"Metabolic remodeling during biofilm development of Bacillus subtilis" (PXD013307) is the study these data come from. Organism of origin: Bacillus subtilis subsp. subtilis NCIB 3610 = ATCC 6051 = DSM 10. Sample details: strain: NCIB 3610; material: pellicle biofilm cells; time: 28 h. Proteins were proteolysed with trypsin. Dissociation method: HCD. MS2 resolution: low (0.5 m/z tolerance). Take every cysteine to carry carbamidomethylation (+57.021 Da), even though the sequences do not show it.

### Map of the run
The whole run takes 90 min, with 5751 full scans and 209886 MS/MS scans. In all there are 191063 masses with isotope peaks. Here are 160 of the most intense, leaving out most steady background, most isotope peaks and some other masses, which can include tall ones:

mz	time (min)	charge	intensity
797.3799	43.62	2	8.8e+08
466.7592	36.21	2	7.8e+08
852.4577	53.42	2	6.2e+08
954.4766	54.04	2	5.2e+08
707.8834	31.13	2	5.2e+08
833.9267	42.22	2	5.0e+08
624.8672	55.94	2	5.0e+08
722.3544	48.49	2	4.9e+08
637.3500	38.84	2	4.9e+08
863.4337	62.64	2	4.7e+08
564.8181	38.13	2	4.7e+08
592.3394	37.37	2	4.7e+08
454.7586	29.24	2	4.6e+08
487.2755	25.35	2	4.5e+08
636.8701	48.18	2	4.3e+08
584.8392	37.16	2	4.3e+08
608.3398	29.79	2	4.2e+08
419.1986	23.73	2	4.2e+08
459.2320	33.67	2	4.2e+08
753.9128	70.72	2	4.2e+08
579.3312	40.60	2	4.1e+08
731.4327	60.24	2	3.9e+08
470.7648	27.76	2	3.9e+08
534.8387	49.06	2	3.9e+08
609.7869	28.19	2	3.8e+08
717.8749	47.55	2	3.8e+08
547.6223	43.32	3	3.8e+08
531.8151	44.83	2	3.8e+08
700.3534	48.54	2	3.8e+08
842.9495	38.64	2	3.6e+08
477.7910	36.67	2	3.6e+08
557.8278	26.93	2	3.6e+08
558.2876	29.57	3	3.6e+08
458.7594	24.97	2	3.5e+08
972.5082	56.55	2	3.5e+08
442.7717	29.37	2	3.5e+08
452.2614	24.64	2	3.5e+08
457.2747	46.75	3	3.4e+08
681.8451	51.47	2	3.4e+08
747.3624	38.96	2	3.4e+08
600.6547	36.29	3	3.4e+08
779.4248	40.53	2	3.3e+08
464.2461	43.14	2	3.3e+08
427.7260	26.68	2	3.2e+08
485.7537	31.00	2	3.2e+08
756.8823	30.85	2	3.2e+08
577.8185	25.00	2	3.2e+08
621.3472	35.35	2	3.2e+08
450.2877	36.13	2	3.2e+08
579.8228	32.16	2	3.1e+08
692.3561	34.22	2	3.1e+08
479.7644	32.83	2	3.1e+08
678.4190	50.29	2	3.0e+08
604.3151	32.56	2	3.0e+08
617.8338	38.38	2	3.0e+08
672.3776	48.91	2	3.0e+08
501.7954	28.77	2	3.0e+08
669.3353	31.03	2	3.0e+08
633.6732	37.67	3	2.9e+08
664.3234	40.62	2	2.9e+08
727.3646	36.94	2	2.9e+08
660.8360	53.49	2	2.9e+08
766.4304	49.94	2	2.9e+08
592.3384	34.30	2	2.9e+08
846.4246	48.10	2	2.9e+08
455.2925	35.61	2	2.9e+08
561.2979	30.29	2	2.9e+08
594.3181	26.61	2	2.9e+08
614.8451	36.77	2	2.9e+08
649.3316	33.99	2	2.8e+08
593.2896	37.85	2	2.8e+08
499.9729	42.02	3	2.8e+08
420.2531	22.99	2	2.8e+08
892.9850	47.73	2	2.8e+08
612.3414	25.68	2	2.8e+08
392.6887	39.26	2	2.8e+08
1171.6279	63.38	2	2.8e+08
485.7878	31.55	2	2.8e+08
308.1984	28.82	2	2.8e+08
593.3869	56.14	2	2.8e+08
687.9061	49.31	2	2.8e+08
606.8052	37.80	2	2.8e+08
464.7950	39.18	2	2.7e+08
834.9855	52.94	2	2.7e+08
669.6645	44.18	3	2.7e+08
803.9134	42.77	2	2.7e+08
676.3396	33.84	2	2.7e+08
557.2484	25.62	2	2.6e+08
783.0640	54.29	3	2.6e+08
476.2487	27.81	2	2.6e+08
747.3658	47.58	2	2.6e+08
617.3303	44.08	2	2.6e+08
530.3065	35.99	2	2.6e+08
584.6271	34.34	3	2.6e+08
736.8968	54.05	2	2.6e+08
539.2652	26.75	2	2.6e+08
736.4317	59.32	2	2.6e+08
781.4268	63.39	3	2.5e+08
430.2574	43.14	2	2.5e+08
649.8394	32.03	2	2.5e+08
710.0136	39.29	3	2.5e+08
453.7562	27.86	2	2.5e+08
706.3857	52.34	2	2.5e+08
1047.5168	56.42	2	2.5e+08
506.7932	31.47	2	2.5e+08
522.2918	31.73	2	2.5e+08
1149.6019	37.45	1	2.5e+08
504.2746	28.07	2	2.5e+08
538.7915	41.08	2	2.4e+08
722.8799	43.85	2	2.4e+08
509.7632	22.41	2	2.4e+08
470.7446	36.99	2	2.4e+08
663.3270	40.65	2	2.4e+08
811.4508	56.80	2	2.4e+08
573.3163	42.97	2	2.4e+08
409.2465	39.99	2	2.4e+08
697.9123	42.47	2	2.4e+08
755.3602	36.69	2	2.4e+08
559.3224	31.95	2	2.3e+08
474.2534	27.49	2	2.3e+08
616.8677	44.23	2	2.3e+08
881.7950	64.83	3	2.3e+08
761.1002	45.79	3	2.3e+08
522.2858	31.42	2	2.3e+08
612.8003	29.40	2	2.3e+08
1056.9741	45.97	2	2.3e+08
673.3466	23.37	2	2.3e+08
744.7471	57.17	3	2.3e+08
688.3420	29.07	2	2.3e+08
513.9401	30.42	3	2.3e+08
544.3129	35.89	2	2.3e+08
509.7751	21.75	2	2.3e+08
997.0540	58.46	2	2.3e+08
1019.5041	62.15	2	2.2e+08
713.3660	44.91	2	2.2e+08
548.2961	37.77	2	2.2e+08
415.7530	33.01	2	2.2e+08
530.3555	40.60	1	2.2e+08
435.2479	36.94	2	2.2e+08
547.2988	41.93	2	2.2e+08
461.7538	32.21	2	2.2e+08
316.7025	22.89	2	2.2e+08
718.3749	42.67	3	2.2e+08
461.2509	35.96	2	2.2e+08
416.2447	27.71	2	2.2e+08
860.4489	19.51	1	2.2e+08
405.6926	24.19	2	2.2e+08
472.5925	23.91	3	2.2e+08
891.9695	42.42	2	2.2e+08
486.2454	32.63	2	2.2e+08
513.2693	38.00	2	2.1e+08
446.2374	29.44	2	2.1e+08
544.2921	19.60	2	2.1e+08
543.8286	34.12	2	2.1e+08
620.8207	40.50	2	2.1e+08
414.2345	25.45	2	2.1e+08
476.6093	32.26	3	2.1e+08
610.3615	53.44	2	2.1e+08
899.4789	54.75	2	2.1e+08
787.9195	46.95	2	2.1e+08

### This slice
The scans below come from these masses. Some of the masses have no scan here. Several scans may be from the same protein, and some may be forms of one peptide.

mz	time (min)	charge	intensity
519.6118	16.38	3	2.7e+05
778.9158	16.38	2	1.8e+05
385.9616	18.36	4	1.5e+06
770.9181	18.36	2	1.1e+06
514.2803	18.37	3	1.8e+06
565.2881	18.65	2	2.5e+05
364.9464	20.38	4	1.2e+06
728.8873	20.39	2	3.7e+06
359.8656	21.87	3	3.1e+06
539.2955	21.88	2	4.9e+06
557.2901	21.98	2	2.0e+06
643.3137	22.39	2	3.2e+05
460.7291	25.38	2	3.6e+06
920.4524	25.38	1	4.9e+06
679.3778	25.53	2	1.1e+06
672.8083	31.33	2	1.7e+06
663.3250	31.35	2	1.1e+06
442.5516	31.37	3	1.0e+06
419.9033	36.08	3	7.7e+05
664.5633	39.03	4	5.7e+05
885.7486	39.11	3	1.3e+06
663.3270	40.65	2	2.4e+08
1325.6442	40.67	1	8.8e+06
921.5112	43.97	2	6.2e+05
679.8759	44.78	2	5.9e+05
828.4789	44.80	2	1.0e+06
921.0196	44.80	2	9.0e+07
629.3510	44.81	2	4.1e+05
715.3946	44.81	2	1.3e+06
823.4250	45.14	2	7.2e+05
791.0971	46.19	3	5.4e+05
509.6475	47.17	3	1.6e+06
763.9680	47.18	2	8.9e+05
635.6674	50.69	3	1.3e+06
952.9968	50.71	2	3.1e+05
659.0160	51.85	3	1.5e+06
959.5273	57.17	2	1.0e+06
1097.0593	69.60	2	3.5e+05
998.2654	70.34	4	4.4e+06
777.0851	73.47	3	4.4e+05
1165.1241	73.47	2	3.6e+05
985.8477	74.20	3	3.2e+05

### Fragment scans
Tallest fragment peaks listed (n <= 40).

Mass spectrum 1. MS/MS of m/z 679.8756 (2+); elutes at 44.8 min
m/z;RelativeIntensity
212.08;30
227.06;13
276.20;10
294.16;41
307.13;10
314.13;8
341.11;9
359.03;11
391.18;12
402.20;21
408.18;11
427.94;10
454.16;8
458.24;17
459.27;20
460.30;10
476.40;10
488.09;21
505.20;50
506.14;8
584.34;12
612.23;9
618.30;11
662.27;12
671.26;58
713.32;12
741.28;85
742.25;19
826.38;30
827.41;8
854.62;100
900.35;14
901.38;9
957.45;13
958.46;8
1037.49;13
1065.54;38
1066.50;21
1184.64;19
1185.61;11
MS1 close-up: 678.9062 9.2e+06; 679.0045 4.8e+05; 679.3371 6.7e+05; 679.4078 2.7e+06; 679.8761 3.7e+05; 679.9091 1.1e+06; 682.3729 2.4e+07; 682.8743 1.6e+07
Proposed peptides:
1. TGSRPIELPNFK (confidence 99%)
Assignments: 294.16 [y2 +FK]; 408.18 [y3 +N]; 505.20 [y4 +P]; 618.30 [y5 +L]; 957.45 [y8 +PIE]; 402.20 [b4]; 612.23 [b6 +PI]; 741.28 [b7 +E]; 854.62 [b8 +L]; 427.94 [b8^2]; 476.40 [b9^2 +P]; 1065.54 [b10 +N]; 276.20 [y2-H2O]; 391.18 [y3-NH3]; 584.34 [a6]; 713.32 [a7]; 1037.49 [a10]; 1184.64 [a11]; 671.26 [parent-H2O^2]; 506.14 [y4 iso1]; 742.25 [b7 iso1]; 958.46 [y8 iso1]; 1066.50 [b10 iso1]

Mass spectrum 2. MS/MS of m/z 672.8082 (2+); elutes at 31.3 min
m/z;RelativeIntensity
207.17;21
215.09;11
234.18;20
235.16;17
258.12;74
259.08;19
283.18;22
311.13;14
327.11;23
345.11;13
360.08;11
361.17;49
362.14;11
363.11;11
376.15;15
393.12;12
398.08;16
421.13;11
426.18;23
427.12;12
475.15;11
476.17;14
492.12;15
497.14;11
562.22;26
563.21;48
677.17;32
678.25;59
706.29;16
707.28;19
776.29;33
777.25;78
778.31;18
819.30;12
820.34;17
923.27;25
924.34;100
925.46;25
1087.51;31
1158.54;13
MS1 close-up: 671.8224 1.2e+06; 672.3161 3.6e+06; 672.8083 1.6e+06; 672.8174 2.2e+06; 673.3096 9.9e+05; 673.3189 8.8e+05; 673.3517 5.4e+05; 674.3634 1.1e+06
Proposed peptides:
1. GEAYFVDSN(deam)SVR (confidence 90%)
Assignments: 361.17 [y3 +SVR]; 476.17 [y4 +N(deam)]; 563.21 [y5 +S]; 678.25 [y6 +D]; 777.25 [y7 +V]; 924.34 [y8 +F]; 1087.51 [y9 +Y]; 1158.54 [y10 +A]; 258.12 [b3 +GEA]; 421.13 [b4 +Y]; 393.12 [a4]; 362.14 [y3 iso1]; 778.31 [y7 iso1]; 925.46 [y8 iso1]

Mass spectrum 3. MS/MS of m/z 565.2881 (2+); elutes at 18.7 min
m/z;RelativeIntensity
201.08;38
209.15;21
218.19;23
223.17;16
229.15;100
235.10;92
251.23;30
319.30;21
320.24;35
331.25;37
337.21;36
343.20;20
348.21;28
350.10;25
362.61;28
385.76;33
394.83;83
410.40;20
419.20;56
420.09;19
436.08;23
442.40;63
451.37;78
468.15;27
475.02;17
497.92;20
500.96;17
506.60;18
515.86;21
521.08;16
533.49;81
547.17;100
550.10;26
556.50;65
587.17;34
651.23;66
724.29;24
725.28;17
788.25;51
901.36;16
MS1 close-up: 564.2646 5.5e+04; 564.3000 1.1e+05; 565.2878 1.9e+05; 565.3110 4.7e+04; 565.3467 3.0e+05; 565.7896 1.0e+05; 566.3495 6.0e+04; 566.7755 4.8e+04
Proposed peptides:
1. VEIHTNAM(ox)AK (confidence 99%)
Assignments: 218.19 [y2 +AK]; 436.08 [y4 +AM(ox)]; 550.10 [y5 +N]; 651.23 [y6 +T]; 788.25 [y7 +H]; 394.83 [y7^2]; 901.36 [y8 +I]; 451.37 [y8^2]; 515.86 [y9^2 +E]; 229.15 [b2 +VE]; 506.60 [y9-H2O^2]; 201.08 [a2]; 556.50 [parent-H2O^2]

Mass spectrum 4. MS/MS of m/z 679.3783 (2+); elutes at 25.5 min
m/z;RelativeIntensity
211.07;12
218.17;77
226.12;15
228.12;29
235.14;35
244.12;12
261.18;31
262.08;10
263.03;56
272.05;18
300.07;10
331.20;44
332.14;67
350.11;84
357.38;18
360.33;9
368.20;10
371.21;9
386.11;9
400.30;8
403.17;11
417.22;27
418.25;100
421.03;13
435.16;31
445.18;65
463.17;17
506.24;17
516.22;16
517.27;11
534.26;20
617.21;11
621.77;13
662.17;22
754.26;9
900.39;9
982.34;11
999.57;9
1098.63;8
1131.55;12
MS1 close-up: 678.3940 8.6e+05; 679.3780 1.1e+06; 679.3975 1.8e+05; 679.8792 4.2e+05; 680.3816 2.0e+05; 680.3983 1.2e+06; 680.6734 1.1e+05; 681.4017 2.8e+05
Proposed peptides:
1. VQEWK(but)ASVVNK (confidence 30%)
2. VQEWKASVVNK(but) (confidence 5%)
3. anything else (confidence 65%)
Too few site-determining ions to place the modification firmly.
Assignments (top candidate): 261.18 [y2 +NK]; 360.33 [y3 +V]; 617.21 [y6 +ASV]; 228.12 [b2 +VQ]; 357.38 [b3 +E]; 371.21 [b5^2 +WK(but)]; 244.12 [y2-NH3]; 211.07 [b2-NH3]

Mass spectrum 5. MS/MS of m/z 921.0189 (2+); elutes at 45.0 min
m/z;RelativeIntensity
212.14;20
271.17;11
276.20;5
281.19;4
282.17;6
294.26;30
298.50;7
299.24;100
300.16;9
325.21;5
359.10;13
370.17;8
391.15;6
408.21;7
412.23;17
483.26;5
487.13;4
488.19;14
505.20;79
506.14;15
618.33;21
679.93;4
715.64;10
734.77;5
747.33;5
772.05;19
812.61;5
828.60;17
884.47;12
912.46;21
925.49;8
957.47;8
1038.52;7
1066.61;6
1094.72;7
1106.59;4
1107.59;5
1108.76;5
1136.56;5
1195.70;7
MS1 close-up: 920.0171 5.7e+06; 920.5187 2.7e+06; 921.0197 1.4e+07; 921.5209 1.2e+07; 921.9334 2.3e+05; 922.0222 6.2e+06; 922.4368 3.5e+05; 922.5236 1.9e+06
Against scan 1, this peptide measures about 482.29 Da heavier. The two peak together, so the shorter may have broken off the longer in the ion source. Shared peaks include that scan's y2, y3, y4, y5 and y8. Shifted by that mass: scan 1's b4 to 884.47 (b9 here), b6 to 1094.72 (b11 here).
Proposed peptides:
1. NAIIATGSRPIELPNFK (confidence 99%)
Assignments: 294.26 [y2 +FK]; 408.21 [y3 +N]; 505.20 [y4 +P]; 618.33 [y5 +L]; 747.33 [y6 +E]; 957.47 [y8 +PI]; 679.93 [y12^2]; 715.64 [y13^2 +A]; 772.05 [y14^2 +I]; 828.60 [y15^2 +I]; 299.24 [b3 +NAI]; 412.23 [b4 +I]; 483.26 [b5 +A]; 884.47 [b9]; 1094.72 [b11 +PI]; 276.20 [y2-H2O]; 391.15 [y3-NH3]; 488.19 [y4-NH3]; 281.19 [b3-H2O]; 282.17 [b3-NH3]; 271.17 [a3]; 1066.61 [a11]; 1195.70 [a12]; 506.14 [y4 iso1]

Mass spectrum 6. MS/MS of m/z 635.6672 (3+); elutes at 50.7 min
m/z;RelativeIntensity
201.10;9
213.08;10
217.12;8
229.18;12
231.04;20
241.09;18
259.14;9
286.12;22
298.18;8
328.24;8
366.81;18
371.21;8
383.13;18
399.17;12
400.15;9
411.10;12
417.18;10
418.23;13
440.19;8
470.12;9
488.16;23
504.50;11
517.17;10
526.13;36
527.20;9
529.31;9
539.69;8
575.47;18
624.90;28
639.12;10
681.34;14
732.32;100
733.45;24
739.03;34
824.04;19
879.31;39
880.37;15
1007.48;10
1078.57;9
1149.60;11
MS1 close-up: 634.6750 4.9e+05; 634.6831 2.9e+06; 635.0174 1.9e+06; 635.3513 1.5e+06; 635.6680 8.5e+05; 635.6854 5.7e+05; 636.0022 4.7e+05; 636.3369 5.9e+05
Proposed peptides:
1. EEGLDIVAAKFPFAANGR (confidence 99%)
Assignments: 417.18 [y4]; 488.16 [y5 +A]; 732.32 [y7 +PF]; 366.81 [y7^2]; 879.31 [y8 +F]; 440.19 [y8^2]; 1007.48 [y9 +K]; 504.50 [y9^2]; 1078.57 [y10 +A]; 539.69 [y10^2]; 1149.60 [y11 +A]; 575.47 [y11^2]; 624.90 [y12^2 +V]; 681.34 [y13^2 +I]; 739.03 [y14^2 +D]; 824.04 [y16^2 +GL]; 259.14 [b2 +EE]; 399.17 [y4-H2O]; 470.12 [y5-H2O]; 241.09 [b2-H2O]; 298.18 [b3-H2O]; 411.10 [b4-H2O]; 526.13 [b5-H2O]; 231.04 [a2]; 527.20 [b5-H2O iso1]; 733.45 [y7 iso1]; 880.37 [y8 iso1]

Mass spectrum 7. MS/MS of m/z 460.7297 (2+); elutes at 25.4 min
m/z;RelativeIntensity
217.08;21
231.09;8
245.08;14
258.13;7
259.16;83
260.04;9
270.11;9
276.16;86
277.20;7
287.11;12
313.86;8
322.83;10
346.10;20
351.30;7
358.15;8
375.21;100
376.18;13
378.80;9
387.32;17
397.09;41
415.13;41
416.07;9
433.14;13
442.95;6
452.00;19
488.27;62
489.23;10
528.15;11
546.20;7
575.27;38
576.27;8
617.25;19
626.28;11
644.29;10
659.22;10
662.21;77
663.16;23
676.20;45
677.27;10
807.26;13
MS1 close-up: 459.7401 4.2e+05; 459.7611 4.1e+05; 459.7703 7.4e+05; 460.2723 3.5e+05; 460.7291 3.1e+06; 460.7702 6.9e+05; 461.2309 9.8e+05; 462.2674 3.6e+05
Proposed peptides:
1. (pyro)-QM(ox)SSLVTR (confidence 99%)
Assignments: 276.16 [y2 +TR]; 375.21 [y3 +V]; 488.27 [y4 +L]; 575.27 [y5 +S]; 662.21 [y6 +S]; 259.16 [b2 +(pyro)-QM(ox)]; 346.10 [b3 +S]; 433.14 [b4 +S]; 546.20 [b5 +L]; 258.13 [y2-H2O]; 358.15 [y3-NH3]; 415.13 [b4-H2O]; 528.15 [b5-H2O]; 231.09 [a2]; 617.25 [a6]; 452.00 [parent-H2O^2]; 376.18 [y3 iso1]; 489.23 [y4 iso1]; 576.27 [y5 iso1]; 663.16 [y6 iso1]

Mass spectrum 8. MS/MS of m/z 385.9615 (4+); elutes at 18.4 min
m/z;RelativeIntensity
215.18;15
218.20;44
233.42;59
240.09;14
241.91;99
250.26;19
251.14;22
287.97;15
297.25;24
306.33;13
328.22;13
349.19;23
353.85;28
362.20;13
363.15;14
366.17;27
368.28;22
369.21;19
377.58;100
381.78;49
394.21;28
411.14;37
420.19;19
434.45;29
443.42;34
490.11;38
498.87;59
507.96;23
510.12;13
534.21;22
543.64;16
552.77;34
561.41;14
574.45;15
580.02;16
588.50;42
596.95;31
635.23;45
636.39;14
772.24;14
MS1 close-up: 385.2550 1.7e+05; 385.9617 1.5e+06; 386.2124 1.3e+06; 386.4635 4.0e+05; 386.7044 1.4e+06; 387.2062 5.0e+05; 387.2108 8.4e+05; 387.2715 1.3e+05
Proposed peptides:
1. KKGNVEIHTNAMAK (confidence 99%)
Assignments: 218.20 [y2 +AK]; 349.19 [y3 +M]; 420.19 [y4 +A]; 534.21 [y5 +N]; 635.23 [y6 +T]; 772.24 [y7 +H]; 443.42 [y8^2 +I]; 507.96 [y9^2 +E]; 561.41 [b10^2]; 596.95 [b11^2 +A]; 240.09 [b2-NH3]; 381.78 [parent-H2O^4]; 636.39 [y6 iso1]

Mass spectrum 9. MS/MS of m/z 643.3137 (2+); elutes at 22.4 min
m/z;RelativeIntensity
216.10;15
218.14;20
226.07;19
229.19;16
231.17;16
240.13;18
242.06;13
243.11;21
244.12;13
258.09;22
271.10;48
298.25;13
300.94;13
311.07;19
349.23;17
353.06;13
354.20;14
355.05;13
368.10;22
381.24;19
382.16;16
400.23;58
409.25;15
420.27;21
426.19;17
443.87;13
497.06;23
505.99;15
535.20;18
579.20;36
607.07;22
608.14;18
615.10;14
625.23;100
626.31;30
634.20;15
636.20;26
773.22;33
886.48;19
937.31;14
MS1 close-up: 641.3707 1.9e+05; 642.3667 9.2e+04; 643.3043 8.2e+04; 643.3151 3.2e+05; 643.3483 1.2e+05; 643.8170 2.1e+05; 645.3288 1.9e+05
Compared with scan 8, the neutral mass is about 255.20 Da lighter. The peaks in common include that scan's y2, y3, y4 and y8^2.
Proposed peptides:
1. GNVEIHTN(deam)AMAK (confidence 98%)
Assignments: 218.14 [y2 +AK]; 349.23 [y3 +M]; 420.27 [y4 +A]; 535.20 [y5 +N(deam)]; 636.20 [y6 +T]; 773.22 [y7 +H]; 886.48 [y8 +I]; 443.87 [y8^2]; 615.10 [y11^2 +NVE]; 271.10 [b3 +GNV]; 400.23 [b4 +E]; 937.31 [b9]; 243.11 [a3]; 634.20 [parent-H2O^2]

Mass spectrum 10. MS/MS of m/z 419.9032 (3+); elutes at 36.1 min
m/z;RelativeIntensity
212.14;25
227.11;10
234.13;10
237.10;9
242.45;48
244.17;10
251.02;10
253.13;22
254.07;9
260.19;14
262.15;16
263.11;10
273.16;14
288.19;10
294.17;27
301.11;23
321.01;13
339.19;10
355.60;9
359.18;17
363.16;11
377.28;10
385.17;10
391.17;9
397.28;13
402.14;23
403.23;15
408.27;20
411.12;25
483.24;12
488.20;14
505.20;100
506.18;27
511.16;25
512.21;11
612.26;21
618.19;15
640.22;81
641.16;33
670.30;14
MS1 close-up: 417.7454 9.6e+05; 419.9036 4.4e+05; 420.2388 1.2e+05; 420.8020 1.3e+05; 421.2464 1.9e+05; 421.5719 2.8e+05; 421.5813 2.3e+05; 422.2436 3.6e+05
Relative to scan 1, the neutral mass is about 101.05 Da lighter. The peaks in common include scan 1's y2, y3, y4 and y5. Shifted by that mass, divided by the ion's charge: that scan's b4 to 301.11 (b3 here), b6 to 511.16 (b5 here), b7 to 640.22 (b6 here), b8^2 to 377.28 (b7^2 here).
Proposed peptides:
1. GSRPIELPNFK (confidence 99%)
Assignments: 294.17 [y2 +FK]; 408.27 [y3 +N]; 505.20 [y4 +P]; 618.19 [y5 +L]; 301.11 [b3 +GSR]; 511.16 [b5 +PI]; 640.22 [b6 +E]; 377.28 [b7^2 +L]; 391.17 [y3-NH3]; 488.20 [y4-NH3]; 273.16 [a3]; 506.18 [y4 iso1]; 512.21 [b5 iso1]; 641.16 [b6 iso1]

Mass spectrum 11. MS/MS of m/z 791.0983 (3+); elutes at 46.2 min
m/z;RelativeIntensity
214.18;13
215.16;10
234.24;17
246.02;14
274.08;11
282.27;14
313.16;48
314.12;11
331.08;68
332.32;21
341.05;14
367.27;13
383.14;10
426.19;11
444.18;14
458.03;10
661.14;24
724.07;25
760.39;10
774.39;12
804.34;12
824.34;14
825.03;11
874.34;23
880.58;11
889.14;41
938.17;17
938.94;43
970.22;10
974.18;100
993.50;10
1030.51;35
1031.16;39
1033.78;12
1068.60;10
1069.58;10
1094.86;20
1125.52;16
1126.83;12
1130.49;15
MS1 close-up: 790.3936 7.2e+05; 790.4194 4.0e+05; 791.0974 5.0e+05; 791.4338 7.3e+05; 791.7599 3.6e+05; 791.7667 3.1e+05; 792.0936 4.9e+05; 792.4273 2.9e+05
Proposed peptides:
1. VTVVEK(but)ATLGGVCLNVGCIPSK (confidence 35%)
2. anything else (confidence 65%)
Assignments: 331.08 [y3 +PSK]; 444.18 [y4 +I]; 661.14 [y6 +GC]; 760.39 [y7 +V]; 874.34 [y8 +N]; 1068.60 [b10]; 1125.52 [b11 +G]; 1069.58 [b20^2]; 426.19 [y4-H2O]; 1130.49 [y10-NH3]; 993.50 [b9-H2O]

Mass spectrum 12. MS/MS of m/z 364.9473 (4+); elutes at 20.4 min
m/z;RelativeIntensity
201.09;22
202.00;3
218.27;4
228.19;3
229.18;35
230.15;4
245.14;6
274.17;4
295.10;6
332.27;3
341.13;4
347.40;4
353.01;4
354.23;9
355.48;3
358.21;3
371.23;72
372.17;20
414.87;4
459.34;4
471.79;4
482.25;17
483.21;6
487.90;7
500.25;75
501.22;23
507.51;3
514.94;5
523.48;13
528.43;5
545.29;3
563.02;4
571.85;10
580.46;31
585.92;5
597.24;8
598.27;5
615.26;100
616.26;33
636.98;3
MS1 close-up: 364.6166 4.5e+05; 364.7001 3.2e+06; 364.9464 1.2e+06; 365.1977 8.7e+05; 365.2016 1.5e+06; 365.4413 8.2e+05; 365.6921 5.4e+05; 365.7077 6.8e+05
Proposed peptides:
1. ALINAGHRYENAK (confidence 90%)
Assignments: 218.27 [y2 +AK]; 332.27 [y3 +N]; 459.34 [y7^2]; 487.90 [y8^2 +G]; 523.48 [y9^2 +A]; 580.46 [y10^2 +N]; 636.98 [y11^2 +I]; 201.09 [y2-NH3]

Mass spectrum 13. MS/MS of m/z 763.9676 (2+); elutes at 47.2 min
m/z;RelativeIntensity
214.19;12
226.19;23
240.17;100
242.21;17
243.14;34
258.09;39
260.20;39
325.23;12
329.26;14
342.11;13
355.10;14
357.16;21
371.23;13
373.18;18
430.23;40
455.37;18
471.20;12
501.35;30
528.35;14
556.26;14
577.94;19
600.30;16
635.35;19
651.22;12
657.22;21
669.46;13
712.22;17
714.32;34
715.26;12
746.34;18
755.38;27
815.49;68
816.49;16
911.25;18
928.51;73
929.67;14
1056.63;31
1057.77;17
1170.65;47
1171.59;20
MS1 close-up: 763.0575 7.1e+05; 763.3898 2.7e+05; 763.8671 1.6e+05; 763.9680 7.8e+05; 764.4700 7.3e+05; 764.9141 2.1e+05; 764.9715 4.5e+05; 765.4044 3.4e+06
Proposed peptides:
1. ASVVNKLTGGVAGLLK (confidence 99%)
Assignments: 260.20 [y2 +LK]; 373.18 [y3 +L]; 430.23 [y4 +G]; 501.35 [y5 +A]; 600.30 [y6 +V]; 657.22 [y7 +G]; 714.32 [y8 +G]; 815.49 [y9 +T]; 928.51 [y10 +L]; 1056.63 [y11 +K]; 1170.65 [y12 +N]; 635.35 [y13^2 +V]; 258.09 [b3 +ASV]; 357.16 [b4 +V]; 471.20 [b5 +N]; 577.94 [b13^2]; 243.14 [y2-NH3]; 240.17 [b3-H2O]; 715.26 [y8 iso1]; 816.49 [y9 iso1]; 929.67 [y10 iso1]; 1057.77 [y11 iso1]; 1171.59 [y12 iso1]

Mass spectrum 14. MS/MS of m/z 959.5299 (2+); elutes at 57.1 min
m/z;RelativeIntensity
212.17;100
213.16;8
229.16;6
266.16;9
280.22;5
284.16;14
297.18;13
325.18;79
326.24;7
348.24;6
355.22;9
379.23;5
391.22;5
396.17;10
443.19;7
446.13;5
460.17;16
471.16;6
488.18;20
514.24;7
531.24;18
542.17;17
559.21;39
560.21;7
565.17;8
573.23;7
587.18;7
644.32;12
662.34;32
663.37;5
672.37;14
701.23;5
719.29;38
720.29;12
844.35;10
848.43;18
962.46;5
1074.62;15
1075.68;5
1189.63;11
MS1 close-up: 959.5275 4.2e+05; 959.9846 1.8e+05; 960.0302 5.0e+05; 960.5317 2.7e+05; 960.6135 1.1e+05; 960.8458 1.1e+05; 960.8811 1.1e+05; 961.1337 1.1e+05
Proposed peptides:
1. PNIYAIGDIIEGPPLAHK (confidence 99%)
Assignments: 284.16 [y2 +HK]; 355.22 [y3 +A]; 565.17 [y5 +PL]; 662.34 [y6 +P]; 719.29 [y7 +G]; 848.43 [y8 +E]; 1074.62 [y10 +II]; 1189.63 [y11 +D]; 212.17 [b2 +PN]; 325.18 [b3 +I]; 488.18 [b4 +Y]; 559.21 [b5 +A]; 672.37 [b6 +I]; 844.35 [b8 +GD]; 266.16 [y2-H2O]; 471.16 [b4-NH3]; 542.17 [b5-NH3]; 297.18 [a3]; 460.17 [a4]; 531.24 [a5]; 644.32 [a6 or y6-H2O]; 560.21 [b5 iso1]; 663.37 [y6 iso1]; 720.29 [y7 iso1]; 1075.68 [y10 iso1]

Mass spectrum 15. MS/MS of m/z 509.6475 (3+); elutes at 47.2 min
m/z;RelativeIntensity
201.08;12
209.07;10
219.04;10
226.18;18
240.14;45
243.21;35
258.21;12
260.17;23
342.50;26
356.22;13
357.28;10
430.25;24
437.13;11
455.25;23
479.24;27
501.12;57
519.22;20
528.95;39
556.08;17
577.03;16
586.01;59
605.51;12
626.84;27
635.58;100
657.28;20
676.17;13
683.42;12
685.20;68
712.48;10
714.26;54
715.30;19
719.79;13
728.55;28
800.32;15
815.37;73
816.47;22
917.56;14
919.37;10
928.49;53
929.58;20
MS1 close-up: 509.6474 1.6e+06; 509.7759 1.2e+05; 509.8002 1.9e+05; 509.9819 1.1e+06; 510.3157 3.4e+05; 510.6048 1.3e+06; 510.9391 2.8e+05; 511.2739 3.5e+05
Same neutral mass as scan 13, at another charge and at about the same time. The peaks in common include that scan's y2, y4, y5, y7, y8, y9, y10 and y13^2.
Proposed peptides:
1. ASVVNKLTGGVAGLLK (confidence 99%)
Assignments: 260.17 [y2 +LK]; 430.25 [y4 +GL]; 501.12 [y5 +A]; 657.28 [y7 +GV]; 714.26 [y8 +G]; 815.37 [y9 +T]; 928.49 [y10 +L]; 528.95 [y11^2 +K]; 586.01 [y12^2 +N]; 635.58 [y13^2 +V]; 685.20 [y14^2 +V]; 728.55 [y15^2 +S]; 258.21 [b3 +ASV]; 712.48 [b7]; 356.22 [y3-NH3]; 455.25 [b10-H2O^2]; 715.30 [y8 iso1]; 816.47 [y9 iso1]; 929.58 [y10 iso1]

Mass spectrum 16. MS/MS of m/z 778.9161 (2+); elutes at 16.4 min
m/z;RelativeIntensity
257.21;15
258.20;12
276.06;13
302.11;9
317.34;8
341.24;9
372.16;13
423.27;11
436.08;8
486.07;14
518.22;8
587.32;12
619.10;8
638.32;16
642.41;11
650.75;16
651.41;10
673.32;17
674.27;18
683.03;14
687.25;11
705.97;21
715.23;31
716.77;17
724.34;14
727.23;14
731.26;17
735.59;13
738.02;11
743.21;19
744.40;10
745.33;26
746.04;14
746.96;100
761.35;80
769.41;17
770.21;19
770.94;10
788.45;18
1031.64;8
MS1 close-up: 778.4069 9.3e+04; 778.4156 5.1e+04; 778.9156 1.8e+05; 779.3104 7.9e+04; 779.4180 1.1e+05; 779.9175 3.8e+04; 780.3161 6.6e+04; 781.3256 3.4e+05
Against scan 8, the neutral mass is about 16.00 Da heavier. Moved by the same mass: that scan's y4 to 436.08, y6 to 651.41, y7 to 788.45.
Proposed peptides:
1. KKGNVEIHTNAM(ox)AK (confidence 90%)
Assignments: 436.08 [y4]; 651.41 [y6 +TN]; 788.45 [y7 +H]; 650.75 [y12^2]; 715.23 [y13^2 +K]; 257.21 [b2 +KK]; 769.41 [b7]; 638.32 [b6-H2O]; 705.97 [b13^2 or y13-H2O^2]; 770.21 [parent-H2O^2]

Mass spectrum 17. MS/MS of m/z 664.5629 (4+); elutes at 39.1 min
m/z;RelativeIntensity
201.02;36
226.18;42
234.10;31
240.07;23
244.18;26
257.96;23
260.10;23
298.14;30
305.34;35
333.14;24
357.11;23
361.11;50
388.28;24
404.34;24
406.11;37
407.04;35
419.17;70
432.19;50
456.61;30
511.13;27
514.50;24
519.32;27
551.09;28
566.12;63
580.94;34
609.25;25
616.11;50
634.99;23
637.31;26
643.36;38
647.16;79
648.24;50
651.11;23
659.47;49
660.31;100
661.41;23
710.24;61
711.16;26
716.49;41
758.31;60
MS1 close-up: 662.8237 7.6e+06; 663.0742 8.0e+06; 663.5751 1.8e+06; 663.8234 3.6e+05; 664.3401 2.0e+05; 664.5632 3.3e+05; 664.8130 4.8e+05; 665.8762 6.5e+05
Proposed peptides:
1. YENAK(but)HSDDMGITAENVTVDFTK (confidence 30%)
2. anything else (confidence 70%)
Assignments: 609.25 [y5]; 305.34 [y5^2]; 710.24 [y6 +T]; 716.49 [b12^2]; 711.16 [y6 iso1]

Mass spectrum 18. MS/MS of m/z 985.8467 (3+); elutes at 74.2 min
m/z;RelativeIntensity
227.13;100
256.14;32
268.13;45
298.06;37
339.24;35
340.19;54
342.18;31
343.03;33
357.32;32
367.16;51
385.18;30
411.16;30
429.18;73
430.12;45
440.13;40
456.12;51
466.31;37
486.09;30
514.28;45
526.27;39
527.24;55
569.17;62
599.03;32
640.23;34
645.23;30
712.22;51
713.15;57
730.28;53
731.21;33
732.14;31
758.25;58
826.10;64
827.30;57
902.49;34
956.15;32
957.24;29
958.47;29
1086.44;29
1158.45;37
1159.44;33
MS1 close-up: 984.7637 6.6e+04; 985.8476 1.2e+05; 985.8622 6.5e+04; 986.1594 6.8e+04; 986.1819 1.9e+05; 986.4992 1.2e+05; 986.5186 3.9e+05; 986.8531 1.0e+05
Proposed peptides:
1. IAAEAIAGEPAEIDYLGIPAVVFSEPELA (confidence 90%)
Assignments: 429.18 [y4]; 645.23 [y6 +SE]; 1158.45 [y11]; 256.14 [b3 +IAA]; 385.18 [b4 +E]; 456.12 [b5 +A]; 569.17 [b6 +I]; 640.23 [b7 +A]; 758.25 [b15^2]; 411.16 [y4-H2O]; 1159.44 [y11 iso1]

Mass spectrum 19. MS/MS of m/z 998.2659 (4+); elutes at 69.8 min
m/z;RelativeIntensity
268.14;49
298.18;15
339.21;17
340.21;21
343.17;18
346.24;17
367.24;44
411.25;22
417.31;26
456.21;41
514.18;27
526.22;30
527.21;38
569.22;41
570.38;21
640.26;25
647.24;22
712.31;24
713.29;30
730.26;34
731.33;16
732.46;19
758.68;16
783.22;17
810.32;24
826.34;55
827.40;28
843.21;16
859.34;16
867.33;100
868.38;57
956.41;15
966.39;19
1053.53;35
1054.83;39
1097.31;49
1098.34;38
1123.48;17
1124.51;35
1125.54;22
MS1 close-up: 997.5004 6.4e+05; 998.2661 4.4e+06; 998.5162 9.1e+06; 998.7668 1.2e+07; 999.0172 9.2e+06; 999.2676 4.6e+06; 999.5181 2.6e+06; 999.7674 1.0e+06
Compared with scan 18, this peptide measures about 1034.52 Da heavier. The peaks in common include scan 18's b5, b6 and b7.
Proposed peptides:
1. IAAEAIAGEPAEIDYLGIPAVVFSEPELASVGYTEAQAK (confidence 90%)
Assignments: 346.24 [y3 +QAK]; 417.31 [y4 +A]; 647.24 [y6 +TE]; 810.32 [y7 +Y]; 867.33 [y8 +G]; 966.39 [y9 +V]; 1053.53 [y10 +S]; 527.21 [y10^2]; 1124.51 [y11 +A]; 732.46 [y14^2 +PEL]; 1097.31 [y21^2]; 456.21 [b5]; 569.22 [b6 +I]; 640.26 [b7 +A]; 826.34 [b9 +GE]; 1123.48 [b12 +PAE]; 570.38 [b6 iso1]; 827.40 [b9 iso1]; 868.38 [y8 iso1]; 1125.54 [y11 iso1]

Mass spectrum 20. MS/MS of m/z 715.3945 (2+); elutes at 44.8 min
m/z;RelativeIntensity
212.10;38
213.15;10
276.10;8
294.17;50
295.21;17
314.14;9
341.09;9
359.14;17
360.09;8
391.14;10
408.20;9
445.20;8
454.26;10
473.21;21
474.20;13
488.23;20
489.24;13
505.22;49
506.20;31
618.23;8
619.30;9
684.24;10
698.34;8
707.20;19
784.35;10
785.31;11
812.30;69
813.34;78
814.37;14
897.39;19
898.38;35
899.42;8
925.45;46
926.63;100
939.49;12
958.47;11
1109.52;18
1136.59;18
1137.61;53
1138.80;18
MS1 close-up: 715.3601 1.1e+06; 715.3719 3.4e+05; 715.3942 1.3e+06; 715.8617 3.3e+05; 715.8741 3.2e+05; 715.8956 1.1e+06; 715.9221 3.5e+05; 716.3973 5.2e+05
Relative to scan 1, the neutral mass is about 71.04 Da heavier. The two peak together, so the shorter may have broken off the longer in the ion source. Shared peaks include scan 1's y2, y3, y4 and y5. Moved by the same mass: that scan's b4 to 473.21 (b5 here), b7 to 812.30 (b8 here), b8 to 925.45 (b9 here), b10 to 1136.59 (b11 here).
Proposed peptides:
1. ATGSRPIELPNFK (confidence 85%)
2. anything else (confidence 15%)
Assignments: 294.17 [y2 +FK]; 408.20 [y3 +N]; 505.22 [y4 +P]; 618.23 [y5 +L]; 473.21 [b5]; 812.30 [b8 +PIE]; 925.45 [b9 +L]; 1136.59 [b11 +PN]; 276.10 [y2-H2O]; 391.14 [y3-NH3]; 488.23 [y4-NH3]; 939.49 [y8-H2O]; 212.10 [b3-H2O]; 445.20 [a5]; 784.35 [a8]

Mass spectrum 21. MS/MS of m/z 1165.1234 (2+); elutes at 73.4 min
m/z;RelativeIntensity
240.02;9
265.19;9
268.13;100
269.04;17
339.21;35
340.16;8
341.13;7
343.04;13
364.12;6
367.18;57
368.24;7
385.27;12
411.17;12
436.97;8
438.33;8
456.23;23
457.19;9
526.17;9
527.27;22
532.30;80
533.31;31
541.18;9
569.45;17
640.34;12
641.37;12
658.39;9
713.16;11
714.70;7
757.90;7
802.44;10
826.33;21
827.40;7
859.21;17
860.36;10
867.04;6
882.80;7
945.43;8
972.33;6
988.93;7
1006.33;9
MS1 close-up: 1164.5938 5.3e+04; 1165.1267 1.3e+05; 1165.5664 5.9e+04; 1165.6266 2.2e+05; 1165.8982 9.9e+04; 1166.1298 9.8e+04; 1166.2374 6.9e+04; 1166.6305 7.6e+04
Against scan 18, the neutral mass is about 626.29 Da lighter. Recurring here: that scan's b4, b5, b6 and b7. Moved by the same mass: scan 18's y11 to 532.30 (y5 here).
Proposed peptides:
1. IAAEAIAGEPAEIDYLGIPAVVF (confidence 90%)
Assignments: 265.19 [y2 +VF]; 364.12 [y3 +V]; 532.30 [y5 +PA]; 385.27 [b4]; 456.23 [b5 +A]; 569.45 [b6 +I]; 640.34 [b7 +A]; 826.33 [b9 +GE]; 367.18 [b4-H2O]; 438.33 [b5-H2O]; 368.24 [b4-H2O iso1]; 457.19 [b5 iso1]; 533.31 [y5 iso1]; 827.40 [b9 iso1]

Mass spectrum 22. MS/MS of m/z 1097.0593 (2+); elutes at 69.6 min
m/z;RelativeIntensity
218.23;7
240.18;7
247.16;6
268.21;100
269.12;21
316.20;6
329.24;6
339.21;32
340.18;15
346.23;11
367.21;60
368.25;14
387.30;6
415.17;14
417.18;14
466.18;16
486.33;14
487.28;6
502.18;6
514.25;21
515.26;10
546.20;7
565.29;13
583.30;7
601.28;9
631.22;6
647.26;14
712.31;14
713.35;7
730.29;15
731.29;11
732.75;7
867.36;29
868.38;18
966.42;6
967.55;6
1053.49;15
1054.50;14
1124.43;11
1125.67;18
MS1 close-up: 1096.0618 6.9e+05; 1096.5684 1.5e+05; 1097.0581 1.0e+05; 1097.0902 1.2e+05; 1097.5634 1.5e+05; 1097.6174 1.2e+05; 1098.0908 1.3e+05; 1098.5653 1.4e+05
Relative to scan 19, the neutral mass is about 1796.93 Da lighter. Shared peaks include scan 19's y3, y4, y6, y8, y9, y10 and y11.
Proposed peptides:
1. PAVVFSEPELASVGYTEAQAK (confidence 99%)
Assignments: 218.23 [y2 +AK]; 346.23 [y3 +Q]; 417.18 [y4 +A]; 546.20 [y5 +E]; 647.26 [y6 +T]; 867.36 [y8 +GY]; 966.42 [y9 +V]; 1053.49 [y10 +S]; 1124.43 [y11 +A]; 268.21 [b3 +PAV]; 367.21 [b4 +V]; 514.25 [b5 +F]; 601.28 [b6 +S]; 730.29 [b7 +E]; 329.24 [y3-NH3]; 583.30 [b6-H2O]; 712.31 [b7-H2O]; 240.18 [a3]; 339.21 [a4]; 486.33 [a5]; 368.25 [b4 iso1]; 515.26 [b5 iso1]; 713.35 [b7-H2O iso1]; 868.38 [y8 iso1]

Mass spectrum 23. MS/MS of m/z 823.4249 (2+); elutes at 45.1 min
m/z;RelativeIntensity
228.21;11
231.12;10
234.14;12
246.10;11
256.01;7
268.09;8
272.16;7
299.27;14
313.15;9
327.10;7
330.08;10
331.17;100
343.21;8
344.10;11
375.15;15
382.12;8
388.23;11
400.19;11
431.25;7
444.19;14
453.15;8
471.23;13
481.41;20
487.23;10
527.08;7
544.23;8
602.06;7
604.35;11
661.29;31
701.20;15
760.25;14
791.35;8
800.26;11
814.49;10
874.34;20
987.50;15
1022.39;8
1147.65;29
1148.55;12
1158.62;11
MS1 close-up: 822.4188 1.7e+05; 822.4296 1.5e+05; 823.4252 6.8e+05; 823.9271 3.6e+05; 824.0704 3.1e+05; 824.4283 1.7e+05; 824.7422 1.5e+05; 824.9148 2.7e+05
Proposed peptides:
1. ATLGGVCLNVGCIPSK (confidence 99%)
Assignments: 234.14 [y2 +SK]; 331.17 [y3 +P]; 444.19 [y4 +I]; 604.35 [y5 +C]; 661.29 [y6 +G]; 760.25 [y7 +V]; 874.34 [y8 +N]; 987.50 [y9 +L]; 1147.65 [y10 +C]; 343.21 [b4]; 400.19 [b5 +G]; 313.15 [y3-H2O]; 268.09 [b3-H2O]; 382.12 [b5-H2O]; 471.23 [a6]; 814.49 [parent-H2O^2]; 1148.55 [y10 iso1]

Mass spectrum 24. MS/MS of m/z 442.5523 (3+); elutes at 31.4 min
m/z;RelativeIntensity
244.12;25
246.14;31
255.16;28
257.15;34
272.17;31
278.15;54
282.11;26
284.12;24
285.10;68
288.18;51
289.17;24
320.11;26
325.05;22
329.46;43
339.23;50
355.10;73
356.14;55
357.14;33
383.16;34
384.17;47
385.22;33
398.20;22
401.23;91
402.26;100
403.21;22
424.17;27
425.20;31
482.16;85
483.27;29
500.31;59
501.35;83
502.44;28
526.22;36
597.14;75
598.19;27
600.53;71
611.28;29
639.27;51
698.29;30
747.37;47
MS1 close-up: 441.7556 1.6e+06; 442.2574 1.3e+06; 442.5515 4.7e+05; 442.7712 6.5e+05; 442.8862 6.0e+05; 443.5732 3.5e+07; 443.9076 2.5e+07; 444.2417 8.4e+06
Proposed peptides:
1. ALSLNETDGFMK (confidence 99%)
Assignments: 278.15 [y2 +MK]; 425.20 [y3 +F]; 482.16 [y4 +G]; 597.14 [y5 +D]; 698.29 [y6 +T]; 272.17 [b3 +ALS]; 255.16 [b3-NH3]; 611.28 [b6-NH3]; 244.12 [a3]; 483.27 [y4 iso1]; 598.19 [y5 iso1]

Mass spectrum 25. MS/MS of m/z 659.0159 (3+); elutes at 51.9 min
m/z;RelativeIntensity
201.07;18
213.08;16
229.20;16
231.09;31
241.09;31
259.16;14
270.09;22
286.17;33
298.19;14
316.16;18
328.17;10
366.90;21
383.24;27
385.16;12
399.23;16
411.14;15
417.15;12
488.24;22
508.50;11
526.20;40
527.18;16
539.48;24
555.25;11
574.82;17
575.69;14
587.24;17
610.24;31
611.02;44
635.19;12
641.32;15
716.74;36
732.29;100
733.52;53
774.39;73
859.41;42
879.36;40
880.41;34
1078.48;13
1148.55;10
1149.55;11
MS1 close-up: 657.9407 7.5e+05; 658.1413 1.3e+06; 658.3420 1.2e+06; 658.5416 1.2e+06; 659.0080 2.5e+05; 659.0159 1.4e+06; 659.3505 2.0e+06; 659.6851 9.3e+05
Relative to scan 6, the neutral mass is about 70.05 Da heavier. Recurring here: that scan's b2, y4, y5, y7, y7^2 and y8. Moved by the same mass, divided by the ion's charge: scan 6's y9^2 to 539.48, y10 to 1148.55, y10^2 to 574.82, y11^2 to 610.24, y13^2 to 716.74.
Proposed peptides:
1. EEGLDIVAAK(but)FPFAANGR (confidence 70%)
2. anything else (confidence 30%)
Assignments: 417.15 [y4]; 488.24 [y5 +A]; 635.19 [y6 +F]; 732.29 [y7 +P]; 366.90 [y7^2]; 879.36 [y8 +F]; 539.48 [y9^2 +K(but)]; 1148.55 [y10 +A]; 574.82 [y10^2]; 610.24 [y11^2 +A]; 716.74 [y13^2 +IV]; 774.39 [y14^2 +D]; 859.41 [y16^2 +GL]; 259.16 [b2 +EE]; 316.16 [b3 +G]; 328.17 [y3-H2O]; 399.23 [y4-H2O]; 241.09 [b2-H2O]; 298.19 [b3-H2O]; 411.14 [b4-H2O]; 526.20 [b5-H2O]; 1078.48 [b10-H2O]; 231.09 [a2]; 527.18 [b5-H2O iso1]

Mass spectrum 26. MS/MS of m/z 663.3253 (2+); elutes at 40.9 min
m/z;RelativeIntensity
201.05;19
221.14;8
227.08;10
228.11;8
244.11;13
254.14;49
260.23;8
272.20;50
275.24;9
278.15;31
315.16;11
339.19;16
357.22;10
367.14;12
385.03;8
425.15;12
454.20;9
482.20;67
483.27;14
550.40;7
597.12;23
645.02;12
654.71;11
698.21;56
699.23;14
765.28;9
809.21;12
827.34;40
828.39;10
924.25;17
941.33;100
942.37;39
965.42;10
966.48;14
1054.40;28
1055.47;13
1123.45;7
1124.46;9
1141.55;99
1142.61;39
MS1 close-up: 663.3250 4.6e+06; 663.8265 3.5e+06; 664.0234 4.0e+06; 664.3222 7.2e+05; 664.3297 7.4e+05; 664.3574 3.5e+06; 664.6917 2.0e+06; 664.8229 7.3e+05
Same neutral mass as scan 24, at another charge, but 9 min later. Shared peaks include that scan's b3, y2, y3, y4, y5 and y6.
Proposed peptides:
1. ALSLNETDGFMK (confidence 99%)
Assignments: 278.15 [y2 +MK]; 425.15 [y3 +F]; 482.20 [y4 +G]; 597.12 [y5 +D]; 698.21 [y6 +T]; 827.34 [y7 +E]; 941.33 [y8 +N]; 1054.40 [y9 +L]; 1141.55 [y10 +S]; 272.20 [b3 +ALS]; 385.03 [b4 +L]; 809.21 [y7-H2O]; 924.25 [y8-NH3]; 1123.45 [y10-H2O]; 1124.46 [y10-NH3]; 254.14 [b3-H2O]; 367.14 [b4-H2O]; 244.11 [a3]; 357.22 [a4]; 483.27 [y4 iso1]; 699.23 [y6 iso1]; 828.39 [y7 iso1]; 942.37 [y8 iso1]; 1055.47 [y9 iso1]; 1142.61 [y10 iso1]

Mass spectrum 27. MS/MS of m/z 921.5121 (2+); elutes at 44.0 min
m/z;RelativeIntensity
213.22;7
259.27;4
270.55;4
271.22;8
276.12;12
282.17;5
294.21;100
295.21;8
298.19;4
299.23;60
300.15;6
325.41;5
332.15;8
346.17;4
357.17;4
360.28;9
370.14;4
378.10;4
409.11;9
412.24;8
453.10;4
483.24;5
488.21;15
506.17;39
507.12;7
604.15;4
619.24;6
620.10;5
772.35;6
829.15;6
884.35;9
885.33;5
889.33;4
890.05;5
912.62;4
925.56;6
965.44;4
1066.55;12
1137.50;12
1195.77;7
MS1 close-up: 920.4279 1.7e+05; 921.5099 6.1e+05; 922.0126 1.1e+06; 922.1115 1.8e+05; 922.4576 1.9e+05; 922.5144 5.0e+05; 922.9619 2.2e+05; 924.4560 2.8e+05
Compared with scan 5, this peptide measures about 0.99 Da heavier. Recurring here: scan 5's b3, b4, b5, b9, y2 and y14^2.
Proposed peptides:
1. NAIIATGSRPIELPN(deam)FK (confidence 90%)
Assignments: 294.21 [y2 +FK]; 409.11 [y3 +N(deam)]; 506.17 [y4 +P]; 619.24 [y5 +L]; 772.35 [y14^2]; 829.15 [y15^2 +I]; 299.23 [b3 +NAI]; 412.24 [b4 +I]; 483.24 [b5 +A]; 884.35 [b9]; 276.12 [y2-H2O]; 488.21 [y4-H2O]; 282.17 [b3-NH3]; 271.22 [a3]; 1066.55 [a11]; 912.62 [parent-H2O^2]; 507.12 [y4 iso1]; 885.33 [b9 iso1]

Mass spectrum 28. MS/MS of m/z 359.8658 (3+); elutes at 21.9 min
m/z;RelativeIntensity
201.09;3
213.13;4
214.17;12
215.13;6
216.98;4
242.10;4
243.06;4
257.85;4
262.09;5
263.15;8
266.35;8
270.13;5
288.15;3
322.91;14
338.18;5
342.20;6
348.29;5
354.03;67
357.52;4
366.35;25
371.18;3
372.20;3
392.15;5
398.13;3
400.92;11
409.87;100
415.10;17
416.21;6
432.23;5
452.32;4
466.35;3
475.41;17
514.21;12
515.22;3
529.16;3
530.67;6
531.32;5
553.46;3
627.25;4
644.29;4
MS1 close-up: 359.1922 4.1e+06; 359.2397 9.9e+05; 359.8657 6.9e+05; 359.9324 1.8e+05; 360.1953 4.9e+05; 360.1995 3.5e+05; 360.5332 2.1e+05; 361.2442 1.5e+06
Proposed peptides:
1. QMSSLVTRR (confidence 99%)
Assignments: 432.23 [y3 +TRR]; 531.32 [y4 +V]; 644.29 [y5 +L]; 322.91 [y5^2]; 366.35 [y6^2 +S]; 409.87 [y7^2 +S]; 475.41 [y8^2 +M]; 415.10 [y3-NH3]; 514.21 [y4-NH3]; 400.92 [y7-H2O^2]; 242.10 [b2-H2O]; 354.03 [parent-H2O^3]; 515.22 [y4-NH3 iso1]

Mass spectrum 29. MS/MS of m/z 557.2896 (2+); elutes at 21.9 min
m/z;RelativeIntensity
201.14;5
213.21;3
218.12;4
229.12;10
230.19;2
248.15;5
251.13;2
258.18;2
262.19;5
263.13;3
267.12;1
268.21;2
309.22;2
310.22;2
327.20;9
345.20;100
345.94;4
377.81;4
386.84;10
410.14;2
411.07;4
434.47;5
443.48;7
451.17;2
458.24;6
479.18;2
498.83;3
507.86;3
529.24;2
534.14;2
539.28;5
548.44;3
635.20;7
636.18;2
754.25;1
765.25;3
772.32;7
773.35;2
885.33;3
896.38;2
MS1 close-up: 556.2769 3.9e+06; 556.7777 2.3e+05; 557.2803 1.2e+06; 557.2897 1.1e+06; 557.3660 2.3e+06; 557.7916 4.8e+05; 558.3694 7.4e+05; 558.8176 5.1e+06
Against scan 3, the neutral mass is about 16.00 Da lighter. Recurring here: scan 3's b2 and y2. Shifted by that mass, divided by the ion's charge: that scan's y5 to 534.14, y6 to 635.20, y7 to 772.32, y7^2 to 386.84, y8 to 885.33.
Proposed peptides:
1. VEIHTNAMAK (confidence 99%)
Assignments: 218.12 [y2 +AK]; 534.14 [y5 +NAM]; 635.20 [y6 +T]; 772.32 [y7 +H]; 386.84 [y7^2]; 885.33 [y8 +I]; 507.86 [y9^2 +E]; 229.12 [b2 +VE]; 479.18 [b4 +IH]; 765.25 [b7 +TNA]; 896.38 [b8 +M]; 754.25 [y7-H2O]; 636.18 [y6 iso1]; 773.35 [y7 iso1]

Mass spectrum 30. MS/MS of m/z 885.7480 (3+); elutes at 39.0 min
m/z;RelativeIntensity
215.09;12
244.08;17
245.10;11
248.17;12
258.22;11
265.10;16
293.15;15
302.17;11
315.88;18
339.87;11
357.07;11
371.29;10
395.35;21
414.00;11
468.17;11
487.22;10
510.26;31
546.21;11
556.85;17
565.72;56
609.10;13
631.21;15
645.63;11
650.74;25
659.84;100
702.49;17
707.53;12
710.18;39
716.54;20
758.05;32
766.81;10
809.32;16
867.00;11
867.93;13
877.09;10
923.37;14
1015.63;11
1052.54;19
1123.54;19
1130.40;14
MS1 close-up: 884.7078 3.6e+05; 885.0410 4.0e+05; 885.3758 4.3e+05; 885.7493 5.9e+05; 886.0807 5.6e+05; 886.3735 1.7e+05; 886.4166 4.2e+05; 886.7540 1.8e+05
Proposed peptides:
1. YENAK(but)HSDDMGITAENVTVDFTK (confidence 70%)
2. anything else (confidence 30%)
Assignments: 248.17 [y2 +TK]; 395.35 [y3 +F]; 510.26 [y4 +D]; 609.10 [y5 +V]; 710.18 [y6 +T]; 809.32 [y7 +V]; 923.37 [y8 +N]; 1052.54 [y9 +E]; 1123.54 [y10 +A]; 293.15 [b2 +YE]; 1130.40 [b9]; 565.72 [b9^2]; 631.21 [b10^2 +M]; 659.84 [b11^2 +G]; 716.54 [b12^2 +I]; 766.81 [b13^2 +T]; 867.00 [b15^2 +AE]; 650.74 [b11-H2O^2]; 707.53 [b12-H2O^2]; 758.05 [b13-H2O^2]; 265.10 [a2]

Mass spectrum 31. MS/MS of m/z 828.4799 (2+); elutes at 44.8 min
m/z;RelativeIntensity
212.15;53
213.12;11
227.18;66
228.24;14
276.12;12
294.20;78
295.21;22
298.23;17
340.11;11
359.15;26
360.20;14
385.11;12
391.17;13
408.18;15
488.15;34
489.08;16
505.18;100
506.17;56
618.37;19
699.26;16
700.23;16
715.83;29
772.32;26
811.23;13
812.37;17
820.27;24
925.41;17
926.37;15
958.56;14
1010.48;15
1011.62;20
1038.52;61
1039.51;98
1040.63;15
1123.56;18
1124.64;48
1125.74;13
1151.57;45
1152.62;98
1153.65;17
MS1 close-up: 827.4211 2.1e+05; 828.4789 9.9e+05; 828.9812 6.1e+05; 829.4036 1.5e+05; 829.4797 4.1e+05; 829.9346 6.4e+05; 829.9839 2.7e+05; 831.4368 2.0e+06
Compared with scan 5, the neutral mass is about 185.08 Da lighter. The two peak together, so the shorter may have broken off the longer in the ion source. Shared peaks include that scan's y2, y3, y4 and y5. Moved by the same mass: that scan's b4 to 227.18 (b2 here), b5 to 298.23 (b3 here), b9 to 699.26 (b7 here).
Proposed peptides:
1. IIATGSRPIELPNFK (confidence 99%)
Assignments: 294.20 [y2 +FK]; 408.18 [y3 +N]; 505.18 [y4 +P]; 618.37 [y5 +L]; 227.18 [b2 +II]; 298.23 [b3 +A]; 699.26 [b7]; 1038.52 [b10 +PIE]; 1151.57 [b11 +L]; 276.12 [y2-H2O]; 391.17 [y3-NH3]; 820.27 [parent-NH3^2]

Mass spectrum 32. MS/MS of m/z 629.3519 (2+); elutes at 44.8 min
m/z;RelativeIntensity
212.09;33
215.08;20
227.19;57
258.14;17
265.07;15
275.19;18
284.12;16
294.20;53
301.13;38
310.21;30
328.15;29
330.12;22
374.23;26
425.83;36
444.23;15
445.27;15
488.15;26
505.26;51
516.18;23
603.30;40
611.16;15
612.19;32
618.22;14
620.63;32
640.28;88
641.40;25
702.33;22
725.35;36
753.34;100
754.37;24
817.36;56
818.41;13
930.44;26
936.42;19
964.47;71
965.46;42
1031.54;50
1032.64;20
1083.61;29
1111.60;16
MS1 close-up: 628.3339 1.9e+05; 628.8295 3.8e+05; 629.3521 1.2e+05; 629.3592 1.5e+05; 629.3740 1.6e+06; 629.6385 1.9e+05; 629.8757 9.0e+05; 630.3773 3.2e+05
Same neutral mass as scan 10, at another charge, but 9 min later. The peaks in common include scan 10's b3, b6, y2, y4 and y5.
Proposed peptides:
1. GSRPIELPNFK (confidence 99%)
Assignments: 294.20 [y2 +FK]; 505.26 [y4 +PN]; 618.22 [y5 +L]; 374.23 [y6^2 +E]; 301.13 [b3 +GSR]; 640.28 [b6 +PIE]; 753.34 [b7 +L]; 425.83 [b8^2 +P]; 964.47 [b9 +N]; 1111.60 [b10 +F]; 488.15 [y4-NH3]; 284.12 [b3-NH3]; 1083.61 [a10]; 620.63 [parent-H2O^2]; 641.40 [b6 iso1]; 754.37 [b7 iso1]; 965.46 [b9 iso1]

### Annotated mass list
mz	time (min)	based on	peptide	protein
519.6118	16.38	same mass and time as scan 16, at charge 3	KKGNVEIHTNAM(ox)AK	pdhD
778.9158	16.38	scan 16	KKGNVEIHTNAM(ox)AK	pdhD
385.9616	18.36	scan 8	KKGNVEIHTNAMAK	pdhD
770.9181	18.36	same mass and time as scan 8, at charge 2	KKGNVEIHTNAMAK	pdhD
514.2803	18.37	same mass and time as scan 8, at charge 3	KKGNVEIHTNAMAK	pdhD
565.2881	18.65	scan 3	VEIHTNAM(ox)AK	pdhD
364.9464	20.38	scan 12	ALINAGHRYENAK	pdhD
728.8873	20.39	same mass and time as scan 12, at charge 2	ALINAGHRYENAK	pdhD
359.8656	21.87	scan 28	QMSSLVTRR	pdhD
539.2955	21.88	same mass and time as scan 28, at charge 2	QMSSLVTRR	pdhD
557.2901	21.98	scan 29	VEIHTNAMAK	pdhD
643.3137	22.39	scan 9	GNVEIHTN(deam)AMAK	pdhD
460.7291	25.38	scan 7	(pyro)-QM(ox)SSLVTR	pdhD
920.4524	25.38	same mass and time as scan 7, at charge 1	(pyro)-QM(ox)SSLVTR	pdhD
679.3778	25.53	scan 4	VQEWK(but)ASVVNK (only a guess)	pdhD, if the peptide is right
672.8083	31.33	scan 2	GEAYFVDSN(deam)SVR	pdhD
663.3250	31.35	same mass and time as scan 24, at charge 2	ALSLNETDGFMK	pdhD
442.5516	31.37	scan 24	ALSLNETDGFMK	pdhD
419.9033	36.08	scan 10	GSRPIELPNFK	pdhD
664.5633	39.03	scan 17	YENAK(but)HSDDMGITAENVTVDFTK (only a guess)	pdhD, if the peptide is right
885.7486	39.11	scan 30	YENAK(but)HSDDMGITAENVTVDFTK (uncertain)	pdhD, if the peptide is right
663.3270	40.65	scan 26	ALSLNETDGFMK	pdhD
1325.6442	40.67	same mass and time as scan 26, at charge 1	ALSLNETDGFMK	pdhD
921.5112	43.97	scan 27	NAIIATGSRPIELPN(deam)FK	pdhD
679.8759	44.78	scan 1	TGSRPIELPNFK	pdhD
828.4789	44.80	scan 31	IIATGSRPIELPNFK	pdhD
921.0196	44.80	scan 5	NAIIATGSRPIELPNFK	pdhD
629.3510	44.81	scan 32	GSRPIELPNFK	pdhD
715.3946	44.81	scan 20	ATGSRPIELPNFK	pdhD
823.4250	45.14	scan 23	ATLGGVCLNVGCIPSK	pdhD
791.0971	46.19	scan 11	VTVVEK(but)ATLGGVCLNVGCIPSK (only a guess)	pdhD, if the peptide is right
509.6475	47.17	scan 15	ASVVNKLTGGVAGLLK	pdhD
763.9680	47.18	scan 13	ASVVNKLTGGVAGLLK	pdhD
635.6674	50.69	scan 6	EEGLDIVAAKFPFAANGR	pdhD
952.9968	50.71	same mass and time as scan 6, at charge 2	EEGLDIVAAKFPFAANGR	pdhD
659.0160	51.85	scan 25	EEGLDIVAAK(but)FPFAANGR (uncertain)	pdhD, if the peptide is right
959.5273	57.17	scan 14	PNIYAIGDIIEGPPLAHK	pdhD
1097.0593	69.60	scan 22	PAVVFSEPELASVGYTEAQAK	pdhD
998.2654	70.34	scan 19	IAAEAIAGEPAEIDYLGIPAVVFSEPELASVGYTEAQAK	pdhD
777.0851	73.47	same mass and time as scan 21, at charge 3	IAAEAIAGEPAEIDYLGIPAVVF	pdhD
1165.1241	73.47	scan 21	IAAEAIAGEPAEIDYLGIPAVVF	pdhD
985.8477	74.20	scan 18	IAAEAIAGEPAEIDYLGIPAVVFSEPELA	pdhD

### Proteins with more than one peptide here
- Scans 1, 2, 3, 5, 6, 7, 8, 9, 10, 12, 13, 14, 15, 16, 18, 19, 20, 21, 22, 23, 24, 26, 27, 28, 29, 31 and 32: 21 peptides of Dihydrolipoyl dehydrogenase (pdhD, P21880). These scans cover residues 41-69, 93-108, 117-128, 142-158, 218-226, 229-242, 308-325 and 332-400 of its 470 residues. Scans 4, 11, 17, 25 and 30 may belong here too.